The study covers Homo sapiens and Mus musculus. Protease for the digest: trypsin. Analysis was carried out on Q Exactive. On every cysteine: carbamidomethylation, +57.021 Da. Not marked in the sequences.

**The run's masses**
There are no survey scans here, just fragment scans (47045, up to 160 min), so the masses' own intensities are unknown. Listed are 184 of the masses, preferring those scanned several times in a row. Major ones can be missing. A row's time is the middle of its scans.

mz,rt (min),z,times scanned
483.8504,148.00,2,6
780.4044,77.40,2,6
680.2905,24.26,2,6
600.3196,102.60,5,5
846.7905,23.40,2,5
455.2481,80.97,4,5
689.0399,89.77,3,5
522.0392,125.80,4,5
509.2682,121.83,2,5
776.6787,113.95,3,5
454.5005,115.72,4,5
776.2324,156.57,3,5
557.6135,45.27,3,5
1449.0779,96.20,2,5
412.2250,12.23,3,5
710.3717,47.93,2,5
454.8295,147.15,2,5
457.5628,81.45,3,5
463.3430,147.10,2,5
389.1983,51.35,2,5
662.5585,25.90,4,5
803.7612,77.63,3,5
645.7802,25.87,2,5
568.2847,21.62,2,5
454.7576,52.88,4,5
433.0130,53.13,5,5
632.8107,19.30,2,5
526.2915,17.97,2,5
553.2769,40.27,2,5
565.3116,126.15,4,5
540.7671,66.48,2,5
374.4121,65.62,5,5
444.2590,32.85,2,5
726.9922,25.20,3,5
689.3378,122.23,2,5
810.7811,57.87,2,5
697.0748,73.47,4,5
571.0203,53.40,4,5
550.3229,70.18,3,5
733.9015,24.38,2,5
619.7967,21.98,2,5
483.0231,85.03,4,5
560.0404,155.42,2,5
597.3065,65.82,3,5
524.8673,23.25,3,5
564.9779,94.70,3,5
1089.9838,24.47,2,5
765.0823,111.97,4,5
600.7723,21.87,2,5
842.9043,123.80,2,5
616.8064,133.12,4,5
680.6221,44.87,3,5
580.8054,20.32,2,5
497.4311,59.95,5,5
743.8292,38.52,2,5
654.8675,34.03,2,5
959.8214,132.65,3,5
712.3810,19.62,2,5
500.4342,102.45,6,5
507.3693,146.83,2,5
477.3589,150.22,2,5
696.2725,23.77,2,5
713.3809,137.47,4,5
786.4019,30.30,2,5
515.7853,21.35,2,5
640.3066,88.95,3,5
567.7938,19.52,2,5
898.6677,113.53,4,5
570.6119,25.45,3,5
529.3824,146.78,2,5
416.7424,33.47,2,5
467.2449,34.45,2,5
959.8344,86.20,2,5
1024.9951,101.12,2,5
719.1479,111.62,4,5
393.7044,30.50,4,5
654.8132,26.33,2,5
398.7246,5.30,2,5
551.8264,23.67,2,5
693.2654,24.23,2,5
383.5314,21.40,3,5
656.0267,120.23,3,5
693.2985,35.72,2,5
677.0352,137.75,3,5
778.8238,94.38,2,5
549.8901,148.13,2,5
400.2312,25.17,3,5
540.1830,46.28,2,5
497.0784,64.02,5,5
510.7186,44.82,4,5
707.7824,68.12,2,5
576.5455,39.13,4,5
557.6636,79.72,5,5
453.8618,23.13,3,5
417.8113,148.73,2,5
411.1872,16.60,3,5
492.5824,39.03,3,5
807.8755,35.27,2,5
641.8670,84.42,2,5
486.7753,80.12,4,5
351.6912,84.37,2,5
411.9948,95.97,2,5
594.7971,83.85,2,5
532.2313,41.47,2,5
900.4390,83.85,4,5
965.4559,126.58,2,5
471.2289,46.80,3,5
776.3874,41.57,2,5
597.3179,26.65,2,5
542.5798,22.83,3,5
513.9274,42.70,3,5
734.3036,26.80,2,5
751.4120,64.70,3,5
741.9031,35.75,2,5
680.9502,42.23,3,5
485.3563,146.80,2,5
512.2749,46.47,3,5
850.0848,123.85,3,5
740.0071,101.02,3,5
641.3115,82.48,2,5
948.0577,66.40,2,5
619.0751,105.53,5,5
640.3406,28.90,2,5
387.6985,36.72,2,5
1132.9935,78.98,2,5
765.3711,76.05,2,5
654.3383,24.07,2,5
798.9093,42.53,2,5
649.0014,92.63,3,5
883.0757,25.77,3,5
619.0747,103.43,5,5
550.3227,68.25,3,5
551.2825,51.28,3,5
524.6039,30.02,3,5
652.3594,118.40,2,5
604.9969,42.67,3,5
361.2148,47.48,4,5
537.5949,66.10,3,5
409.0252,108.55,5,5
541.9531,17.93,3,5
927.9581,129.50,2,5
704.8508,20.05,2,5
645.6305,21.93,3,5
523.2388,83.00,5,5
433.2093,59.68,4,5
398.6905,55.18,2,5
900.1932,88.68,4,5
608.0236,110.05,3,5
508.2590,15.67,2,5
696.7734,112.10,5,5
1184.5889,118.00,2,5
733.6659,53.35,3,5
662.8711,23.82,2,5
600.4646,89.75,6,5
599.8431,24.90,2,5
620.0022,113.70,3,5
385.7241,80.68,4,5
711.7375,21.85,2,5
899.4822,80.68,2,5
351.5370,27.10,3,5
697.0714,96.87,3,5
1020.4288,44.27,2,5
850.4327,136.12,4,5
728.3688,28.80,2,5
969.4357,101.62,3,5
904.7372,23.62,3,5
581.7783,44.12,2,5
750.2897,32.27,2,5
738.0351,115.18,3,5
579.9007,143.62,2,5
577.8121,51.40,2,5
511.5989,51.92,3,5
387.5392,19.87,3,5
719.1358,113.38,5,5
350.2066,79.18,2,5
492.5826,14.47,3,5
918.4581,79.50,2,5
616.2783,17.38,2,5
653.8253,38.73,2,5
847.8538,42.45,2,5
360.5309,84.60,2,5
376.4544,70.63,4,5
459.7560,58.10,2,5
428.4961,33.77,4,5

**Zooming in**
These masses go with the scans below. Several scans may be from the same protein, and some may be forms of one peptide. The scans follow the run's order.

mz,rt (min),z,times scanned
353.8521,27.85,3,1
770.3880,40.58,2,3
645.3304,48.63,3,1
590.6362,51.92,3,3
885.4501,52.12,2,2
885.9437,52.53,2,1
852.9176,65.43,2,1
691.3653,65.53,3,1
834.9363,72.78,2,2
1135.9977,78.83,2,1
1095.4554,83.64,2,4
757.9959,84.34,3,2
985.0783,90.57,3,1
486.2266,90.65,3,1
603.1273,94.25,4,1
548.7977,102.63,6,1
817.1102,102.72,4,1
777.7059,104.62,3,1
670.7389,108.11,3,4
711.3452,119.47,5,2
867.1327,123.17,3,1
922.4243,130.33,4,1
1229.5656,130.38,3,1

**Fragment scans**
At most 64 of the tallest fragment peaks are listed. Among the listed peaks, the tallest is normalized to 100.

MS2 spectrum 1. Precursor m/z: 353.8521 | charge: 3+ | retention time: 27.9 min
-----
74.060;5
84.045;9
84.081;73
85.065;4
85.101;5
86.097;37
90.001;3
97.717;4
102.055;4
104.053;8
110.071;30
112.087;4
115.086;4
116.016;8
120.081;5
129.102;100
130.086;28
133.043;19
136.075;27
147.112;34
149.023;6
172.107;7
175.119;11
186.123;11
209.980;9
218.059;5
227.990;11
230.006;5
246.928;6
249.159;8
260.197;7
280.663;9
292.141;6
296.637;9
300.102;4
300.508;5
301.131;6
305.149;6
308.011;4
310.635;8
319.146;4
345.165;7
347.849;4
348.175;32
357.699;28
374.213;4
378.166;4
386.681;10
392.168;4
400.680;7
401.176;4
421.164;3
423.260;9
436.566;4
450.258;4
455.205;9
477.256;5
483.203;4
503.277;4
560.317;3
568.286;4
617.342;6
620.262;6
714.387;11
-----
Peak identities:
ion	m/z
y1 +K	147.112
y1(2+)	74.060
y2 +I	260.197
y3 +Y	423.260
y4 +H	560.317
y4(2+)	280.663
y5 +G	617.342
y6 +P	714.387
y6(2+)	357.699
y8(2+) +GK	450.258
y8(3+)	300.508
b2 +CG	218.059
b6(2+)	319.146
b7(2+) +Y	400.680
y1-H2O	129.102
y1-NH3	130.086
b5-NH3	483.203
b6-NH3	620.262
b6-NH3(2+)	310.635
b7-NH3(2+)	392.168
a1	133.043
parent-H2O(3+)	347.849
parent-NH3(3+)	348.175
int. GK	186.123
int. PGH	292.141
int. HY	301.131
int. PGHY	455.205
int. PGHYI	568.286
imm(K-NH3)	84.081
imm(L/I)	86.097
imm(H)	110.071
imm(Y)	136.075
Candidate peptides:
* CGKPGHYIK - 0.99
Protein: E3 ubiquitin-protein ligase RBBP6 (RBBP6, Q7Z6E9)

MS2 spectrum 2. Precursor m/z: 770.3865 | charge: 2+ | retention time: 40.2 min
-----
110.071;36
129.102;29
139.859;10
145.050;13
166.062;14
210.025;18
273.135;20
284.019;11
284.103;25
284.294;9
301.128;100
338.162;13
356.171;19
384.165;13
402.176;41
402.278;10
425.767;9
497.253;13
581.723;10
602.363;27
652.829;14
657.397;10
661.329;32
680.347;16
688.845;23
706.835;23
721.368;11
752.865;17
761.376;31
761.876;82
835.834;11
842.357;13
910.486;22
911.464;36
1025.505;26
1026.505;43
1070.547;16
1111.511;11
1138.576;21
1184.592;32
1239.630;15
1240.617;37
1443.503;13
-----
Peak identities:
ion	m/z
y3 +VRK	402.278
y5 +AE	602.363
y8 +GHN	910.486
y9 +N(deam)	1025.505
y10 +I	1138.576
y11 +T	1239.630
y12(2+) +H	688.845
b2 +YH	301.128
b3 +T	402.176
y1-H2O	129.102
y12-NH3(2+)	680.347
b3-H2O	384.165
b4-H2O	497.253
a2	273.135
parent-H2O(2+)	761.376
parent-NH3(2+)	761.876
imm(H)	110.071
Candidate peptides:
* YHTIN(deam)GHNAEVRK - 0.50
* YHTINGHN(deam)AEVRK - 0.45
The doubt is over which residue is modified.
Protein: Heterogeneous nuclear ribonucleoproteins A2/B1 (HNRNPA2B1, P22626)

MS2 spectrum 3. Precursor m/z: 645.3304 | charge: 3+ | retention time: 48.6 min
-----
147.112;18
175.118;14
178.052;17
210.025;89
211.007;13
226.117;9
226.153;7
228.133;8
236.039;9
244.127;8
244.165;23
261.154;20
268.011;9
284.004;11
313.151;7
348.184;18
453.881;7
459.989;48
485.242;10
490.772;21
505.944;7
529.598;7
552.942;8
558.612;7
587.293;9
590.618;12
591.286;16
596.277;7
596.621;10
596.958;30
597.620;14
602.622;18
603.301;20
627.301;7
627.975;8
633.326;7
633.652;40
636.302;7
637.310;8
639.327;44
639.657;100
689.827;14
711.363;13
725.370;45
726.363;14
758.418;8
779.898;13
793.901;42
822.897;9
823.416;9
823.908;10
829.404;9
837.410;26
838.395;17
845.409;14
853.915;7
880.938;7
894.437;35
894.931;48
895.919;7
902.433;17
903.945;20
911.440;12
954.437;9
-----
Peak identities:
ion	m/z
y1 +K	147.112
y2 +N	261.154
y3 +S	348.184
y4 +H	485.242
y8	954.437
y13(2+)	689.827
y16(2+) +TAR	853.915
b2 +IN	228.133
b10(2+)	490.772
b14(2+)	725.370
b15(2+) +H	793.901
b16(2+) +S	837.410
b17(2+) +N	894.437
y2-NH3	244.127
y5-H2O	596.277
y16-NH3(2+)	845.409
y17-NH3(2+)	902.433
parent-H2O(3+)	639.327
parent-NH3(3+)	639.657
b17(2+)+i	894.931
Candidate peptides:
* INTARPGGGRPGWEHSNK - 0.90
Protein: E3 ubiquitin-protein ligase RBBP6 (RBBP6, Q7Z6E9)

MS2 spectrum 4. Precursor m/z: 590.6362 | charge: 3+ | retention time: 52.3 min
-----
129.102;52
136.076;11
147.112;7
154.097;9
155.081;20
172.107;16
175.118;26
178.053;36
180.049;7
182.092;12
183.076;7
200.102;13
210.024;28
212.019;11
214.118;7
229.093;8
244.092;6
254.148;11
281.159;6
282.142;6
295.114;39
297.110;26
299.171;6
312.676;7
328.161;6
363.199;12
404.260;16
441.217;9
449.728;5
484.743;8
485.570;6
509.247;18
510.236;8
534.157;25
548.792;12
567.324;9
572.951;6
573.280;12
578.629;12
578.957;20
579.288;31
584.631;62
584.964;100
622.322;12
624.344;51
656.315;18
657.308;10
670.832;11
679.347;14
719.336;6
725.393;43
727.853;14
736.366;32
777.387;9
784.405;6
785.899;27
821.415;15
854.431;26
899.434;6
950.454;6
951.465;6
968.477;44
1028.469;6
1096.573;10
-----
Peak identities:
ion	m/z
y1 +R	175.118
y3 +TK	404.260
y4 +Y	567.324
y5 +G	624.344
y5(2+)	312.676
y6 +T	725.393
y6(2+)	363.199
y7 +E	854.431
y8 +N	968.477
y8(2+)	484.743
y9 +K	1096.573
y9(2+)	548.792
y10(2+) +F	622.322
y11(2+) +N	679.347
y12(2+) +N	736.366
y13(2+) +V	785.899
y14(2+) +A	821.415
b2 +QA	200.102
b3 +V	299.171
y11-NH3(2+)	670.832
y12-NH3(2+)	727.853
y13-NH3(2+)	777.387
b2-H2O	182.092
b2-NH3	183.076
b3-H2O	281.159
b3-NH3	282.142
b5-H2O	509.247
b6-H2O	656.315
b7-H2O	784.405
b8-NH3	899.434
b8-H2O(2+)	449.728
b9-NH3	1028.469
a2	172.107
parent-H2O(3+)	584.631
parent-NH3(3+)	584.964
int. VN	214.118
int. NN	229.093
int. NE	244.092
int. VNN	328.161
imm(Y)	136.076
Candidate peptides:
* QAVNNFKNETGYTKR - 0.99
Protein: E3 ubiquitin-protein ligase RBBP6 (RBBP6, Q7Z6E9)

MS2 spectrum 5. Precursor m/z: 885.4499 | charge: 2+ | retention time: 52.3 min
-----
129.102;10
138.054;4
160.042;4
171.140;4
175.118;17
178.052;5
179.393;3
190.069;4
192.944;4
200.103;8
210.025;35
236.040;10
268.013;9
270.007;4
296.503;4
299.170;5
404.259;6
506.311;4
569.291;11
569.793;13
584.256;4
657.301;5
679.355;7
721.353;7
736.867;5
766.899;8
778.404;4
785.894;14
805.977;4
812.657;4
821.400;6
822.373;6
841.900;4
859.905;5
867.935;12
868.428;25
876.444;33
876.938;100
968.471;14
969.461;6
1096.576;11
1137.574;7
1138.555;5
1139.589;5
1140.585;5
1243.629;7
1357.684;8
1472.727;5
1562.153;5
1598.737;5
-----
Same neutral mass as scan 4, at another charge and at about the same time. The peaks in common include that scan's b3, y1, y3, y8, y9, y11(2+), y13(2+) and y14(2+).
Peak identities:
ion	m/z
y1 +R	175.118
y3 +TK	404.259
y8	968.471
y9 +K	1096.576
y10 +F	1243.629
y11 +N	1357.684
y11(2+)	679.355
y13(2+) +VN	785.894
y14(2+) +A	821.400
b2 +QA	200.103
b3 +V	299.170
b6-NH3	657.301
parent-H2O(2+)	876.444
parent-NH3(2+)	876.938
Candidate peptides:
* QAVNNFKNETGYTKR - 0.99
Protein: E3 ubiquitin-protein ligase RBBP6 (RBBP6, Q7Z6E9)

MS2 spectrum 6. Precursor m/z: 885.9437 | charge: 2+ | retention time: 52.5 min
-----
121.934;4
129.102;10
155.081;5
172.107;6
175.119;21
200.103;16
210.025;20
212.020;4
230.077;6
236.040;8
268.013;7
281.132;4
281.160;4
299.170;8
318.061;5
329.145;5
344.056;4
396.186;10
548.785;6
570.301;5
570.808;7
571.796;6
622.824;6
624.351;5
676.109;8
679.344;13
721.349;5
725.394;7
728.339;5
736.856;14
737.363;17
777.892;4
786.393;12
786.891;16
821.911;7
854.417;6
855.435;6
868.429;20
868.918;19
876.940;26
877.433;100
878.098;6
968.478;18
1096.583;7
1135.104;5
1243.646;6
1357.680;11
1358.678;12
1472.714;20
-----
Relative to scan 4, this peptide measures about 0.99 Da heavier. Shared peaks include that scan's b3, y1, y5, y6, y8, y9, y9(2+) and y11(2+). Shifted by that mass, divided by the ion's charge: that scan's y12(2+) to 736.856, y13(2+) to 786.393, y14(2+) to 821.911.
Peak identities:
ion	m/z
y1 +R	175.119
y5	624.351
y6 +T	725.394
y8 +NE	968.478
y9 +K	1096.583
y9(2+)	548.785
y10 +F	1243.646
y11 +N	1357.680
y11(2+)	679.344
y12 +N(deam)	1472.714
y12(2+)	736.856
y13(2+) +V	786.393
y14(2+) +A	821.911
b2 +QA	200.103
b3 +V	299.170
y12-NH3(2+)	728.339
b3-H2O	281.160
b4-H2O	396.186
a2	172.107
parent-H2O(2+)	876.940
parent-NH3(2+)	877.433
int. N(deam)N	230.077
int. VN(deam)N	329.145
y12(2+)+i	737.363
y13(2+)+i	786.891
y11+i	1358.678
Candidate peptides:
* QAVN(deam)NFKNETGYTKR - 0.95
Protein: E3 ubiquitin-protein ligase RBBP6 (RBBP6, Q7Z6E9)

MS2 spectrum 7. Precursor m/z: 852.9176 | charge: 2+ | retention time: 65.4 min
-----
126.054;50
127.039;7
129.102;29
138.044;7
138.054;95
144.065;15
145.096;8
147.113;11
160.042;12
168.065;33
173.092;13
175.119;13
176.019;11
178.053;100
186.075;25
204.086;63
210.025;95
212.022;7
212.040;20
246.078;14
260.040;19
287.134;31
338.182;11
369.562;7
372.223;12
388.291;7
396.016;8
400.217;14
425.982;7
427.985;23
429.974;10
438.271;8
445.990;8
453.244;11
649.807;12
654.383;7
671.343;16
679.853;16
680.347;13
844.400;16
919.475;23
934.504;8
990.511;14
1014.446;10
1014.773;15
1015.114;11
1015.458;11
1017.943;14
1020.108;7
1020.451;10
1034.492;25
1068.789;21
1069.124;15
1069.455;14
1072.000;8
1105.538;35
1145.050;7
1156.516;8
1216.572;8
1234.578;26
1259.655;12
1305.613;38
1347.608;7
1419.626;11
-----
Peak identities:
ion	m/z
y1 +K	147.113
y3 +KI	388.291
y8	919.475
y9 +N(deam)	1034.492
y10 +A	1105.538
y11 +E	1234.578
y12 +A	1305.613
b2 +TA	173.092
b3 +N	287.134
b4 +L	400.217
y1-H2O	129.102
y11-H2O	1216.572
b5-H2O	453.244
a2	145.096
a4	372.223
parent-NH3(2+)	844.400
Candidate peptides:
* TANLAEAN(deam)ASEEDKIK - 0.99
Protein: E3 ubiquitin-protein ligase RBBP6 (RBBP6, Q7Z6E9)

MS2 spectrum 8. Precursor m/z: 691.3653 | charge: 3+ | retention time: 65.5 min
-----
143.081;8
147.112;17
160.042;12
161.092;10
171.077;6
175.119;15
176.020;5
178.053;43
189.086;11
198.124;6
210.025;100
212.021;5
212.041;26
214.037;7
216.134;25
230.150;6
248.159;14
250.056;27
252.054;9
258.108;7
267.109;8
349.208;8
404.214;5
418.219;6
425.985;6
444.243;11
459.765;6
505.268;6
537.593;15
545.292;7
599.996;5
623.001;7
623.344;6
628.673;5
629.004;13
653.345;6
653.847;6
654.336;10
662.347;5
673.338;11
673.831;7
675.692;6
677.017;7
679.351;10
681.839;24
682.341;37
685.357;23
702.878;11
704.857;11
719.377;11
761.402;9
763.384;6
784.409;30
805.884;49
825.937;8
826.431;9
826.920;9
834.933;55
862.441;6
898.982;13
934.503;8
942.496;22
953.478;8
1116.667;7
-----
Peak identities:
ion	m/z
y1 +K	147.112
y2 +T	248.159
y3 +T	349.208
y7	719.377
y12(2+)	653.345
y13(2+) +V	702.878
y14(2+) +Y	784.409
y15(2+) +T	834.933
y16(2+) +K	898.982
y17(2+) +S	942.496
y18(3+) +T	662.347
b2 +ST	189.086
b4 +SK	404.214
b5 +T	505.268
b14(2+)	761.402
b15(2+) +M	826.920
b16(2+) +A	862.441
y2-H2O	230.150
y15-H2O(2+)	825.937
y15-NH3(2+)	826.431
b2-H2O	171.077
b3-H2O	258.108
a2	161.092
parent-H2O(3+)	685.357
y12(2+)+i	653.847
Candidate peptides:
* STSKTYVISRTEPAMATTK - 0.90
Protein: E3 ubiquitin-protein ligase RBBP6 (RBBP6, Q7Z6E9)

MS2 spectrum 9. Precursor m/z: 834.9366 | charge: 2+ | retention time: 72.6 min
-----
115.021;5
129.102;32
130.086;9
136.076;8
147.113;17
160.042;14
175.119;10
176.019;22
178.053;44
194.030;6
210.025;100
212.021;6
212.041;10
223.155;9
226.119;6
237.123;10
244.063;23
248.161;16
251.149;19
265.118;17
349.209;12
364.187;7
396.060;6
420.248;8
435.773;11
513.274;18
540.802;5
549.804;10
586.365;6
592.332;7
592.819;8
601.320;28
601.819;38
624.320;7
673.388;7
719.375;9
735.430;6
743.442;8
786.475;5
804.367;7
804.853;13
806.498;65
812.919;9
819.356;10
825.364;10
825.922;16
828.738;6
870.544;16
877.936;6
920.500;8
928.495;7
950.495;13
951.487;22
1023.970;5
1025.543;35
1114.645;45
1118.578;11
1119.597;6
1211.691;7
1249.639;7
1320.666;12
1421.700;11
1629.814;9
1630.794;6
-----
Compared with scan 8, this peptide measures about 403.22 Da lighter. Recurring here: that scan's y1, y2, y3 and y7.
Peak identities:
ion	m/z
y1 +K	147.113
y2 +T	248.161
y3 +T	349.209
y4 +A	420.248
y7 +PAM	719.375
b2 +TY	265.118
b3 +V	364.187
b8	950.495
b10 +PA	1118.578
b11 +M	1249.639
b12 +A	1320.666
b13 +T	1421.700
y1-H2O	129.102
y1-NH3	130.086
a2	237.123
parent-H2O(2+)	825.922
imm(Y)	136.076
Candidate peptides:
* TYVISRTEPAMATTK - 0.99
Protein: E3 ubiquitin-protein ligase RBBP6 (RBBP6, Q7Z6E9)

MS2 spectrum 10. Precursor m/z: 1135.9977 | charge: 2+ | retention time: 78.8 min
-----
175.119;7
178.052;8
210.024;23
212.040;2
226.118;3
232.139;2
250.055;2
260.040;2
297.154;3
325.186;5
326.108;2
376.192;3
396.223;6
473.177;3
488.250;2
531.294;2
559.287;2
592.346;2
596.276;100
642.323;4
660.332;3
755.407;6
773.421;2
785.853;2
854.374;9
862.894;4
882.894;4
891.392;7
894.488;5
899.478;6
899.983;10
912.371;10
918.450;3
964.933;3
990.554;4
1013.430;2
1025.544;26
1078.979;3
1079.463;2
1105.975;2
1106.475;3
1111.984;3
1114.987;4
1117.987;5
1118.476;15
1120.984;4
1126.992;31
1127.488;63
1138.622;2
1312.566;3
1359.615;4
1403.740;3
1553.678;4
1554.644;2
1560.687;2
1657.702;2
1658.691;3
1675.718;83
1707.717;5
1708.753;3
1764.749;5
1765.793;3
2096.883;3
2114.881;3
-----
Peak identities:
ion	m/z
y1 +R	175.119
y2 +G	232.139
y4 +GS	376.192
y6 +GY	596.276
y10	912.371
y16(2+)	785.853
y18(2+) +PG	862.894
y19(2+) +G	891.392
y20(2+) +F	964.933
y23(2+) +GGN	1078.979
b15	1359.615
b18 +GGS	1560.687
b19 +D	1675.718
b24	2096.883
y13-NH3	1312.566
y16-NH3	1553.678
y18-NH3(2+)	854.374
y19-NH3	1764.749
y19-NH3(2+)	882.894
y21-NH3(2+)	1013.430
b5-NH3	326.108
b6-NH3	473.177
b19-H2O	1657.702
b19-NH3	1658.691
parent-H2O(2+)	1126.992
parent-NH3(2+)	1127.488
Candidate peptides:
* GGGGNFGPGPGSNFRGGSDGYGSGR - 0.90
Protein: Heterogeneous nuclear ribonucleoproteins A2/B1 (HNRNPA2B1, P22626)

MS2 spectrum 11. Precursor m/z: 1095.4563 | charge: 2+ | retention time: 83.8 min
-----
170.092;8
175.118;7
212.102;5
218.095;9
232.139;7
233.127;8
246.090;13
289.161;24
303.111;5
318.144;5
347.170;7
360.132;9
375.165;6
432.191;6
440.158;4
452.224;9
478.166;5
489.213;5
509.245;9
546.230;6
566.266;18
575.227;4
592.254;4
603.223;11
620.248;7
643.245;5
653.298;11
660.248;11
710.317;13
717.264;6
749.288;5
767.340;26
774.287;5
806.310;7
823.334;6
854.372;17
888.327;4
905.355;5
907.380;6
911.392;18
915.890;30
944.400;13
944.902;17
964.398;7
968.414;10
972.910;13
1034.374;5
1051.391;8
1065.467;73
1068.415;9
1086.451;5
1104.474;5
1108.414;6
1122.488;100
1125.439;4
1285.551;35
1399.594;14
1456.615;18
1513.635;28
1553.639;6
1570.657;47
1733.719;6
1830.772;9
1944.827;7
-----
Peak identities:
ion	m/z
y1 +R	175.118
y2 +G	232.139
y3 +G	289.161
y4 +Y	452.224
y5 +G	509.245
y6 +G	566.266
y7 +S	653.298
y8 +G	710.317
y9 +G	767.340
y10 +S	854.372
y11 +G	911.392
y12 +G	968.414
y13 +P	1065.467
y14 +G	1122.488
y15 +Y	1285.551
y16 +N	1399.594
y17 +G	1456.615
y18 +G	1513.635
y19 +G	1570.657
y20 +Y	1733.719
y21 +P	1830.772
y21(2+)	915.890
y22(2+) +G	944.400
y23 +G	1944.827
y23(2+)	972.910
b2 +NM	246.090
b3 +G	303.111
b4 +G	360.132
b6 +PY	620.248
b10	905.355
b11 +Y	1068.415
b12 +G	1125.439
y14-H2O	1104.474
y19-NH3	1553.639
y21-NH3(2+)	907.380
y23-NH3(2+)	964.398
b5-NH3	440.158
b6-NH3	603.223
b7-NH3	660.248
b8-NH3	717.264
b9-NH3	774.287
b10-NH3	888.327
b11-NH3	1051.391
b12-NH3	1108.414
a2	218.095
a6	592.254
parent-H2O(2+)	1086.451
int. GGP	212.102
int. GPY	318.144
int. GGPY	375.165
int. PYGGGN	546.230
y22(2+)+i	944.902
Candidate peptides:
* NMGGPYGGGNYGPGGSGGSGGYGGR - 0.99
Protein: Heterogeneous nuclear ribonucleoproteins A2/B1 (HNRNPA2B1, P22626)

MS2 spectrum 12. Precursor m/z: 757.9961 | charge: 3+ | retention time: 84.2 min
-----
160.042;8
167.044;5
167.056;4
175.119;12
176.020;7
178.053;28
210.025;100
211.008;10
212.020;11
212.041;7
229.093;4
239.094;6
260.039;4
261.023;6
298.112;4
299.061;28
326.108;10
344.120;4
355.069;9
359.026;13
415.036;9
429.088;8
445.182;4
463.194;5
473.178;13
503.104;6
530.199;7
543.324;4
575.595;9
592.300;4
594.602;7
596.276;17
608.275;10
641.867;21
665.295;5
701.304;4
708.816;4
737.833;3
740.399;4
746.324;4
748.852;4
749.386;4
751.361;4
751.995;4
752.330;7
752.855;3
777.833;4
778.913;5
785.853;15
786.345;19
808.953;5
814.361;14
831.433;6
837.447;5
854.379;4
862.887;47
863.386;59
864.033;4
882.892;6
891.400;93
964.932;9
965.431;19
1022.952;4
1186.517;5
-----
Compared with scan 10, this peptide measures about 0.99 Da heavier. Recurring here: scan 10's y1, y6, y16(2+), y18(2+), y19(2+) and y20(2+).
Peak identities:
ion	m/z
y1 +R	175.119
y6	596.276
y12(2+)	608.275
y13(2+) +N	665.295
y14(2+) +S	708.816
y16(2+) +PG	785.853
y17(2+) +G	814.361
y18(2+) +P	862.887
y19(2+) +G	891.400
y20(2+) +F	964.932
b4	229.093
b5 +N(deam)	344.120
b17(2+)	737.833
y18-NH3(2+)	854.379
y19-NH3(2+)	882.892
b5-H2O	326.108
b6-H2O	473.178
b7-H2O	530.199
parent-H2O(3+)	751.995
parent-H2O(3+)+i	752.330
y18(2+)+i	863.386
y20(2+)+i	965.431
Candidate peptides:
* GGGGN(deam)FGPGPGSNFRGGSDGYGSGR - 0.98
Protein: Heterogeneous nuclear ribonucleoproteins A2/B1 (HNRNPA2B1, P22626)

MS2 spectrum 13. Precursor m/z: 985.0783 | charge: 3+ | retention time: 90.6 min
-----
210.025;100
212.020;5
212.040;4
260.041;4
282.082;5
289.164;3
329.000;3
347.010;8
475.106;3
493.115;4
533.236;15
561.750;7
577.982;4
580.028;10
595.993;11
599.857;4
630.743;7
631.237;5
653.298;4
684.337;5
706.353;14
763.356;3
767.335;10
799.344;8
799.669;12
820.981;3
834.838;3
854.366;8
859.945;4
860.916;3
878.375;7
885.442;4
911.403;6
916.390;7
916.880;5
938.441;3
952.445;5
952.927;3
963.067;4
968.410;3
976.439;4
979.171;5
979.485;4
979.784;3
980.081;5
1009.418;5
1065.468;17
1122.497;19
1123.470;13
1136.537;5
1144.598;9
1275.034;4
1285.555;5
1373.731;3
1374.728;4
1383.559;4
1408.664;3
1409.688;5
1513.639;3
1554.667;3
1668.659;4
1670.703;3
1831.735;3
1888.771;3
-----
Relative to scan 11, the neutral mass is about 763.32 Da heavier. The peaks in common include that scan's y9, y10, y11, y12, y13, y14, y15 and y18. Shifted by that mass: that scan's b2 to 1009.418 (b10 here), b4 to 1123.470 (b12 here), b6 to 1383.559 (b14 here), b10 to 1668.659 (b18 here), b11 to 1831.735 (b19 here).
Peak identities:
ion	m/z
y3 +GGR	289.164
y7	653.298
y9 +GG	767.335
y10 +S	854.366
y11 +G	911.403
y12 +G	968.410
y13 +P	1065.468
y13(2+)	533.236
y14 +G	1122.497
y14(2+)	561.750
y15 +Y	1285.555
y18 +GGN	1513.639
b8	763.356
b9 +N(deam)	878.375
b10 +M	1009.418
b12 +GG	1123.470
b14 +PY	1383.559
b17 +GGG	1554.667
b18 +N	1668.659
b18(2+)	834.838
b19 +Y	1831.735
b19(2+)	916.390
b20 +G	1888.771
Candidate peptides:
* SGNFGGSRN(deam)MGGPYGGGNYGPGGSGGSGGYGGR - 0.75
* SGN(deam)FGGSRNMGGPYGGGNYGPGGSGGSGGYGGR - 0.20
The doubt is over which residue is modified.
Protein: Heterogeneous nuclear ribonucleoproteins A2/B1 (HNRNPA2B1, P22626)

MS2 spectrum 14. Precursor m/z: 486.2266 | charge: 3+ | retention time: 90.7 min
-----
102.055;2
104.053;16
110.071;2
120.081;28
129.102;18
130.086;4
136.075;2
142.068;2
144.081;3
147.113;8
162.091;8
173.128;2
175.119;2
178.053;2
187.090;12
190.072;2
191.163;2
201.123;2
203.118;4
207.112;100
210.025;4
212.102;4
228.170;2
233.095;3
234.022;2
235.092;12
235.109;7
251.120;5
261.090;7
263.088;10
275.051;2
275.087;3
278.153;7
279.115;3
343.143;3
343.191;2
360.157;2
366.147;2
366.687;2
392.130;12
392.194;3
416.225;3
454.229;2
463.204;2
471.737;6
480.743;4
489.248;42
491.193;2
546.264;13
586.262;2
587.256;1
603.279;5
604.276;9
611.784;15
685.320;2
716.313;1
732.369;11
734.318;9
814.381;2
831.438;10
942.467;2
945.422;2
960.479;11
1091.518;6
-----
Peak identities:
ion	m/z
y1 +K	147.113
y2 +M	278.153
y3 +N	392.194
y4 +P	489.248
y5 +D	604.276
y6 +K	732.369
y6(2+)	366.687
y7 +V	831.438
y7(2+)	416.225
y8 +E	960.479
y8(2+)	480.743
y9 +M	1091.518
y9(2+)	546.264
y10(2+) +M	611.784
y11(2+) +F	685.320
b2 +SF	235.109
b3 +M	366.147
y1-H2O	129.102
y1-NH3	130.086
y5-H2O	586.262
y8-H2O	942.467
y8-H2O(2+)	471.737
a2	207.112
int. PN	212.102
int. VK	228.170
int. ME-CO	233.095
int. MM-CO	235.092
int. FM-CO	251.120
int. ME	261.090
int. MM	263.088
int. FM	279.115
int. PNM	343.143
int. MEV	360.157
int. MME	392.130
imm(E)	102.055
imm(M)	104.053
imm(F)	120.081
Candidate peptides:
* SFMMEVKDPNMK - 0.99
Protein: E3 ubiquitin-protein ligase RBBP6 (RBBP6, Q7Z6E9)

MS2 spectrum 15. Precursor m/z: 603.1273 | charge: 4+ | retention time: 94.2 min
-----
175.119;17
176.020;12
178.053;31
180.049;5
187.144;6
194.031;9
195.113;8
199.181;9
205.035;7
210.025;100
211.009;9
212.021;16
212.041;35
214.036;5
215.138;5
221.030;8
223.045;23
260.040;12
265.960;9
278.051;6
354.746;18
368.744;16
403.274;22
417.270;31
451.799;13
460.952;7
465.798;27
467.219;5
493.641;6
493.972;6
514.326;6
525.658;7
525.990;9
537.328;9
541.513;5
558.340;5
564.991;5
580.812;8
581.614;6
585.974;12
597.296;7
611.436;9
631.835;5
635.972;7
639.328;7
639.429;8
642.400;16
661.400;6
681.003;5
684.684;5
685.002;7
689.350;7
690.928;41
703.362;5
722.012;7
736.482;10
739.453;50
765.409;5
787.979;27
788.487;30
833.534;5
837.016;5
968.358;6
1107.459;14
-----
Peak identities:
ion	m/z
y1 +R	175.119
y9(2+)	537.328
y11(2+) +PI	642.400
y12(2+) +P	690.928
y12(3+)	460.952
y13(2+) +P	739.453
y14(2+) +P	787.979
y14(3+)	525.658
b5	639.429
b6 +P	736.482
b6(2+)	368.744
b7 +P	833.534
b7(2+)	417.270
b8(2+) +P	465.798
b9(2+) +P	514.326
a5	611.436
y14(3+)+i	525.990
y14(2+)+i	788.487
Candidate peptides:
* LRKQLPPPPPPIPPPRPLIQR isolated at M+2 - 0.90
Protein: E3 ubiquitin-protein ligase RBBP6 (RBBP6, Q7Z6E9)

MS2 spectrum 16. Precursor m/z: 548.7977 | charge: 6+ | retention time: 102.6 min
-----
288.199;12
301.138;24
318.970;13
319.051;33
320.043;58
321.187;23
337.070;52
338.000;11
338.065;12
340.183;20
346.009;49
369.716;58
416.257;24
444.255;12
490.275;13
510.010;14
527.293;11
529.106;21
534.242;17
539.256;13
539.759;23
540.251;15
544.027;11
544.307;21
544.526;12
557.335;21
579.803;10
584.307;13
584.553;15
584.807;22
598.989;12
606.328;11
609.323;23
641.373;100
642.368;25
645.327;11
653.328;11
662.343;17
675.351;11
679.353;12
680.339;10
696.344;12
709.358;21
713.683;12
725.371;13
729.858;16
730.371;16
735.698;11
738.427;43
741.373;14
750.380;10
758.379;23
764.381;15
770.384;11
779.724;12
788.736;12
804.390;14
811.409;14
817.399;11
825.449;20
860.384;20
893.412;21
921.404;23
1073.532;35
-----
Peak identities:
ion	m/z
y2 +IR	288.199
y3 +Q	416.257
y5 +PQ	641.373
y5(2+)	321.187
y6 +P	738.427
y6(2+)	369.716
y7 +S	825.449
b14(2+)	725.371
b21(3+)	750.380
y4-NH3	527.293
Candidate peptides:
* INTARPGGGRPGWEHSNKLGYLVSPPQQIR isolated at M+2 - 0.60
Protein: E3 ubiquitin-protein ligase RBBP6 (RBBP6, Q7Z6E9), if the peptide is right

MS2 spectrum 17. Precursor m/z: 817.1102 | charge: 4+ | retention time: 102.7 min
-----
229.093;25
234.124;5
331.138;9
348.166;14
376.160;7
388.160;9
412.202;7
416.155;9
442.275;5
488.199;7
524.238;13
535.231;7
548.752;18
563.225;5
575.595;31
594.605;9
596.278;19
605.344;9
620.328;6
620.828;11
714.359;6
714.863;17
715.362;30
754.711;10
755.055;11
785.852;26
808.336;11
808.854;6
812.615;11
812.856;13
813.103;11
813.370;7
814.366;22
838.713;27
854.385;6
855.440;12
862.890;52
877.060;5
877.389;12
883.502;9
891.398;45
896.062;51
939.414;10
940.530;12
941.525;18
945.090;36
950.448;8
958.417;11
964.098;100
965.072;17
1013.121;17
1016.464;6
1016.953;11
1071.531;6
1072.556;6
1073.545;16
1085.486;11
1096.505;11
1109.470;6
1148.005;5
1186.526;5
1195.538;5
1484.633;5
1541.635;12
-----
Against scan 10, this peptide measures about 994.43 Da heavier. The peaks in common include that scan's y6, y16(2+), y18(2+) and y19(2+).
Peak identities:
ion	m/z
y6	596.278
y16(2+)	785.852
y16(3+)	524.238
y17(2+) +G	814.366
y18(2+) +P	862.890
y18(3+)	575.595
y19(2+) +G	891.398
y19(3+)	594.605
y27(3+)	838.713
y28(3+) +D	877.060
y29(3+) +G	896.062
y30(3+) +F	945.090
y32(3+) +FG	1013.121
b3 +GGN	229.093
b4 +F	376.160
b12	1109.470
b16	1484.633
b17 +G	1541.635
y18-NH3(2+)	854.385
b5-NH3	416.155
b6-NH3	563.225
a4	348.166
parent-H2O(4+)	812.615
parent-NH3(4+)	812.856
parent-NH3(4+)+i	813.103
y28(3+)+i	877.389
Candidate peptides:
* GGNFGFGDSRGGGGNFGPGPGSNFRGGSDGYGSGR - 0.90
Protein: Heterogeneous nuclear ribonucleoproteins A2/B1 (HNRNPA2B1, P22626)

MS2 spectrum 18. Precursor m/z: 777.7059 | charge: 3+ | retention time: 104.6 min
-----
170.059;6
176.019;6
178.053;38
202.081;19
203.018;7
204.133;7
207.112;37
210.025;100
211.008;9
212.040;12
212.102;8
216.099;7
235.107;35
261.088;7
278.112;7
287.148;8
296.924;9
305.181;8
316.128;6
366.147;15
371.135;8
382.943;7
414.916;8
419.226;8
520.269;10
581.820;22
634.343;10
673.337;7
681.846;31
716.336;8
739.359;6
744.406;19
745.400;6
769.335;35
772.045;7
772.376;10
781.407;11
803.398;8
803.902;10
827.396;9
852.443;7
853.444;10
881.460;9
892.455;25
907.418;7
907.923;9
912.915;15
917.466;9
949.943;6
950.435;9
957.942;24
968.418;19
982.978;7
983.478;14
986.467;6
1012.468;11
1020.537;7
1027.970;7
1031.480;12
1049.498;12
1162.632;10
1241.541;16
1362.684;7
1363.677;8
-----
Peak identities:
ion	m/z
y2 +GK	204.133
y3 +T	305.181
y4 +N	419.226
y5 +T	520.269
y9	892.455
y10 +K	1020.537
y13 +PNM	1362.684
y13(2+)	681.846
y14(2+) +D	739.359
y15(2+) +K	803.398
y17(2+) +EV	917.466
y18(2+) +M	982.978
b2 +SF	235.107
b3 +M	366.147
b8	968.418
y13-NH3(2+)	673.337
a2	207.112
y15(2+)+i	803.902
y18(2+)+i	983.478
y13+i	1363.677
Candidate peptides:
* SFMMEVKDPNMKGAMLTNTGK isolated at M+1 - 0.99
Protein: E3 ubiquitin-protein ligase RBBP6 (RBBP6, Q7Z6E9)

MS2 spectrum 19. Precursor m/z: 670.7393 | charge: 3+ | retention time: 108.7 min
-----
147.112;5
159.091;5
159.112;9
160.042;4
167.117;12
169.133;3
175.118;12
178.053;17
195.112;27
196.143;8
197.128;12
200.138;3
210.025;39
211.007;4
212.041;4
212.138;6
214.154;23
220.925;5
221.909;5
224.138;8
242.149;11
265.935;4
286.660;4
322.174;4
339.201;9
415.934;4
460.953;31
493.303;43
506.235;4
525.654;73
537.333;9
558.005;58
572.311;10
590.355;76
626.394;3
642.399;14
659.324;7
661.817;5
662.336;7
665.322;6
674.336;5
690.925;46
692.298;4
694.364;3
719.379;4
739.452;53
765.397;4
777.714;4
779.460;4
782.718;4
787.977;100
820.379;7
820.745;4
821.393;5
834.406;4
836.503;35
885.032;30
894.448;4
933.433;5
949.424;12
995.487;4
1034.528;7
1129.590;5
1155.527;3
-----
Peak identities:
ion	m/z
y1 +R	175.118
y5	626.394
y9(2+)	537.333
y11(2+) +PI	642.399
y12(2+) +P	690.925
y13(2+) +P	739.452
y14(2+) +P	787.977
y15(2+) +P	836.503
y15(3+)	558.005
y16(2+) +P	885.032
y16(3+)	590.355
b2 +QL	242.149
b3 +P	339.201
y14-NH3(2+)	779.460
b2-H2O	224.138
b3-NH3	322.174
a2	214.154
Candidate peptides:
* QLPPPPPPIPPPRPLIQR - 0.99
Protein: E3 ubiquitin-protein ligase RBBP6 (RBBP6, Q7Z6E9)

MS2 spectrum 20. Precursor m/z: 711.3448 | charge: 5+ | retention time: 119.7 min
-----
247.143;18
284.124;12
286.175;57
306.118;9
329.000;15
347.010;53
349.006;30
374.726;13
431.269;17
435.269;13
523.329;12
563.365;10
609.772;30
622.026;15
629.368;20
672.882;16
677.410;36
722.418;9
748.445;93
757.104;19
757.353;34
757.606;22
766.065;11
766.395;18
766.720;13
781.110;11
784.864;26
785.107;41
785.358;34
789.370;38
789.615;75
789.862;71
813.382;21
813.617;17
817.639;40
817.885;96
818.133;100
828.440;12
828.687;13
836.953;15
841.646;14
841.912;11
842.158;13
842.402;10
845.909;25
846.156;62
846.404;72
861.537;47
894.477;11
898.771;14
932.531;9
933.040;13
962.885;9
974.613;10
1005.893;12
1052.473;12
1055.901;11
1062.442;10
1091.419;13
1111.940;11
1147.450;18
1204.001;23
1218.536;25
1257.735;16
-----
Peak identities:
ion	m/z
y3 +FLR	435.269
y4 +K	563.365
y5 +N	677.410
y6 +A	748.445
y6(2+)	374.726
y7 +I	861.537
y7(2+)	431.269
y8 +L	974.613
y9(2+) +A	523.329
y11 +PD	1257.735
y11(2+)	629.368
y12(2+) +S	672.882
y13(2+) +V	722.418
y15(2+) +ND	836.953
y23(3+)	898.771
b3 +TAL	286.175
y15-NH3(2+)	828.440
int. PDA	284.124
Candidate peptides:
* TALLESDEHTCPTCHQNDVSPDALIANKFLR - 0.90
Protein: E3 ubiquitin-protein ligase RBBP6 (RBBP6, Q7Z6E9)

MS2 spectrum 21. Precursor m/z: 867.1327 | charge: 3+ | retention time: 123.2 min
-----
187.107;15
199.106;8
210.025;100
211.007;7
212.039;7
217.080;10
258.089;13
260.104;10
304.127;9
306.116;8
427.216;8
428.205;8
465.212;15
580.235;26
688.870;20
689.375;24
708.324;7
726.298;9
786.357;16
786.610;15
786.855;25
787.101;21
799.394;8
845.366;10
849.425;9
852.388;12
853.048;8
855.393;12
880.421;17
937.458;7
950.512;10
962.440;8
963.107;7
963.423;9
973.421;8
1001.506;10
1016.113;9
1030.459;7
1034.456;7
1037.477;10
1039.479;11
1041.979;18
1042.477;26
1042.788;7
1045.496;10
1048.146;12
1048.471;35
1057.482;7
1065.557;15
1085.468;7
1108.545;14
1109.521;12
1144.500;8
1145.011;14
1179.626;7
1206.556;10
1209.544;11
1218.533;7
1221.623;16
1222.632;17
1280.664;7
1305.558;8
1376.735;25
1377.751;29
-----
Peak identities:
ion	m/z
y9	950.512
y10 +D	1065.557
y13 +PTI	1376.735
y13(2+)	688.870
b3 +GAM	260.104
b11	1108.545
b12 +I	1221.623
y13(2+)+i	689.375
b12+i	1222.632
Candidate peptides:
* GAMLTNTGKYAIPTIDAEAYAIGKK isolated at M+2 - 0.60
Protein: E3 ubiquitin-protein ligase RBBP6 (RBBP6, Q7Z6E9), if the peptide is right

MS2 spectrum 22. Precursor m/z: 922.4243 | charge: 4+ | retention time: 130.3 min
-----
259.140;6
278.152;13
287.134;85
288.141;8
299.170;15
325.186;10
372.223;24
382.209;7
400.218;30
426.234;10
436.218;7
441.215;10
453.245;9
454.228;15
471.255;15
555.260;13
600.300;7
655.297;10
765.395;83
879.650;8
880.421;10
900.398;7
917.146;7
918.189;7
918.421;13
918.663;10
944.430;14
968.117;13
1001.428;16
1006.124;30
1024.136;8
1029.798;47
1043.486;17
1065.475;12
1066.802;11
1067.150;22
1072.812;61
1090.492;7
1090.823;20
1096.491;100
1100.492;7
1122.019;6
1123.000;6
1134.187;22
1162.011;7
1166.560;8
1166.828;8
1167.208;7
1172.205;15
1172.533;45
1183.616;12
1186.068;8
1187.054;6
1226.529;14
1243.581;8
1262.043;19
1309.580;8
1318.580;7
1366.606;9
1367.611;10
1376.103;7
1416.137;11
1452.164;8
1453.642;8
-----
Peak identities:
ion	m/z
y2 +MK	278.152
y3 +Y	441.215
y4 +N	555.260
y6 +PI	765.395
y7 +D	880.421
y8 +Y	1043.486
y9 +E	1172.533
y10 +H	1309.580
y10(2+)	655.297
y11 +G	1366.606
y12 +S	1453.642
y15(2+) +MSQ	900.398
y17(2+) +AM	1001.428
y18(2+) +K	1065.475
y19(2+) +I	1122.019
y20(2+) +K	1186.068
y21(2+) +D	1243.581
y24(2+) +SEE	1416.137
y24(3+)	944.430
y25(3+) +A	968.117
y26(3+) +N	1006.124
y27(3+) +A	1029.798
y28(3+) +E	1072.812
y29(3+) +A	1096.491
y30(3+) +L	1134.187
y31(3+) +N	1172.205
b3 +TAN	287.134
b4 +L	400.218
b5 +A	471.255
b6 +E	600.300
b4-H2O	382.209
b5-H2O	453.245
b5-NH3	454.228
a3	259.140
a4	372.223
int. ANL	299.170
int. PIN	325.186
y11+i	1367.611
Candidate peptides:
* TANLAEANASEEDKIKAMMSQSGHEYDPINYMK - 0.99
Protein: E3 ubiquitin-protein ligase RBBP6 (RBBP6, Q7Z6E9)

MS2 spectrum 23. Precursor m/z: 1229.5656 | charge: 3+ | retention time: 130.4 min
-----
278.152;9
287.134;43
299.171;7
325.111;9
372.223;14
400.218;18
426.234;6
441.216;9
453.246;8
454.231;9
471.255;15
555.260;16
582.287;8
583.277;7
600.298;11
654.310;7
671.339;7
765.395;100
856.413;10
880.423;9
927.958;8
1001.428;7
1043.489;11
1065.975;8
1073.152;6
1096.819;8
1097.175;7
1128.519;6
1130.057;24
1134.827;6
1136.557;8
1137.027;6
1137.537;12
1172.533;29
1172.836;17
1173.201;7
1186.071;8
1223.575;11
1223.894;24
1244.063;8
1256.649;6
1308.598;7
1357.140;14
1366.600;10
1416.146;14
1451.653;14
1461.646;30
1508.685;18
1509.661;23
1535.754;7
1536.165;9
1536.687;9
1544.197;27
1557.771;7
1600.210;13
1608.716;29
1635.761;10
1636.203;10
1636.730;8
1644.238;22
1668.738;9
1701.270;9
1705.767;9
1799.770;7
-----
The same neutral mass as scan 22, in a different charge state and at about the same time. Recurring here: that scan's y6, y7, y8, y9, y11, y17(2+), y20(2+) and y24(2+).
Peak identities:
ion	m/z
y2 +MK	278.152
y3 +Y	441.216
y4 +N	555.260
y6 +PI	765.395
y7 +D	880.423
y8 +Y	1043.489
y9 +E	1172.533
y11 +GH	1366.600
y14 +SQS	1668.738
y15 +M	1799.770
y17(2+) +AM	1001.428
y20(2+) +KIK	1186.071
y24(2+)	1416.146
y25(2+) +A	1451.653
y26(2+) +N	1508.685
y27(2+) +A	1544.197
y28(2+) +E	1608.716
y29(2+) +A	1644.238
b3 +TAN	287.134
b4 +L	400.218
b5 +A	471.255
b6 +E	600.298
b7 +A	671.339
b9 +NA	856.413
b27(2+)	1461.646
y28-NH3(2+)	1600.210
b5-H2O	453.246
b5-NH3	454.231
b6-H2O	582.287
b6-NH3	583.277
b7-NH3	654.310
a4	372.223
parent-NH3(3+)	1223.894
int. ANL	299.171
Candidate peptides:
* TANLAEANASEEDKIKAMMSQSGHEYDPINYMK - 0.99
Protein: E3 ubiquitin-protein ligase RBBP6 (RBBP6, Q7Z6E9)

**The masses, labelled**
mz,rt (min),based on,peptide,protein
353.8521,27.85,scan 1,CGKPGHYIK,RBBP6
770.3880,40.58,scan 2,YHTIN(deam)GHNAEVRK (site uncertain),HNRNPA2B1
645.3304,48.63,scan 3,INTARPGGGRPGWEHSNK,RBBP6
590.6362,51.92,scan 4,QAVNNFKNETGYTKR,RBBP6
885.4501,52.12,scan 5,QAVNNFKNETGYTKR,RBBP6
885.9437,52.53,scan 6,QAVN(deam)NFKNETGYTKR,RBBP6
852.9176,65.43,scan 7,TANLAEAN(deam)ASEEDKIK,RBBP6
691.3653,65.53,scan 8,STSKTYVISRTEPAMATTK,RBBP6
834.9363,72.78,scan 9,TYVISRTEPAMATTK,RBBP6
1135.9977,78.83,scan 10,GGGGNFGPGPGSNFRGGSDGYGSGR,HNRNPA2B1
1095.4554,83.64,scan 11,NMGGPYGGGNYGPGGSGGSGGYGGR,HNRNPA2B1
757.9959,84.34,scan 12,GGGGN(deam)FGPGPGSNFRGGSDGYGSGR,HNRNPA2B1
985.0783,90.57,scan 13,SGNFGGSRN(deam)MGGPYGGGNYGPGGSGGSGGYGGR (site uncertain),HNRNPA2B1
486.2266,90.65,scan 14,SFMMEVKDPNMK,RBBP6
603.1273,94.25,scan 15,LRKQLPPPPPPIPPPRPLIQR isolated at M+2,RBBP6
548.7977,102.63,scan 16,INTARPGGGRPGWEHSNKLGYLVSPPQQIR isolated at M+2 (uncertain),"RBBP6, if the peptide is right"
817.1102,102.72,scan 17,GGNFGFGDSRGGGGNFGPGPGSNFRGGSDGYGSGR,HNRNPA2B1
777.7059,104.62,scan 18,SFMMEVKDPNMKGAMLTNTGK isolated at M+1,RBBP6
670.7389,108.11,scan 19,QLPPPPPPIPPPRPLIQR,RBBP6
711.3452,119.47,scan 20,TALLESDEHTCPTCHQNDVSPDALIANKFLR,RBBP6
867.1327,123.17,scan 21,GAMLTNTGKYAIPTIDAEAYAIGKK isolated at M+2 (uncertain),"RBBP6, if the peptide is right"
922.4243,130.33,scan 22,TANLAEANASEEDKIKAMMSQSGHEYDPINYMK,RBBP6
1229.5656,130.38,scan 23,TANLAEANASEEDKIKAMMSQSGHEYDPINYMK,RBBP6

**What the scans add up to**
- Scans 1, 3, 4, 5, 6, 7, 8, 9, 14, 15, 18, 19, 20, 22 and 23: 12 peptides of E3 ubiquitin-protein ligase RBBP6 (RBBP6, Q7Z6E9). These scans cover residues 82-100, 117-149, 164-172, 197-217, 286-352 and 493-510 of its 1792 residues. Scans 16 and 21 may belong here too.
- Scans 2, 10, 11, 12, 13 and 17: 5 peptides of Heterogeneous nuclear ribonucleoproteins A2/B1 (HNRNPA2B1, P22626). These scans cover residues 174-186, 204-238 and 318-350 of its 353 residues.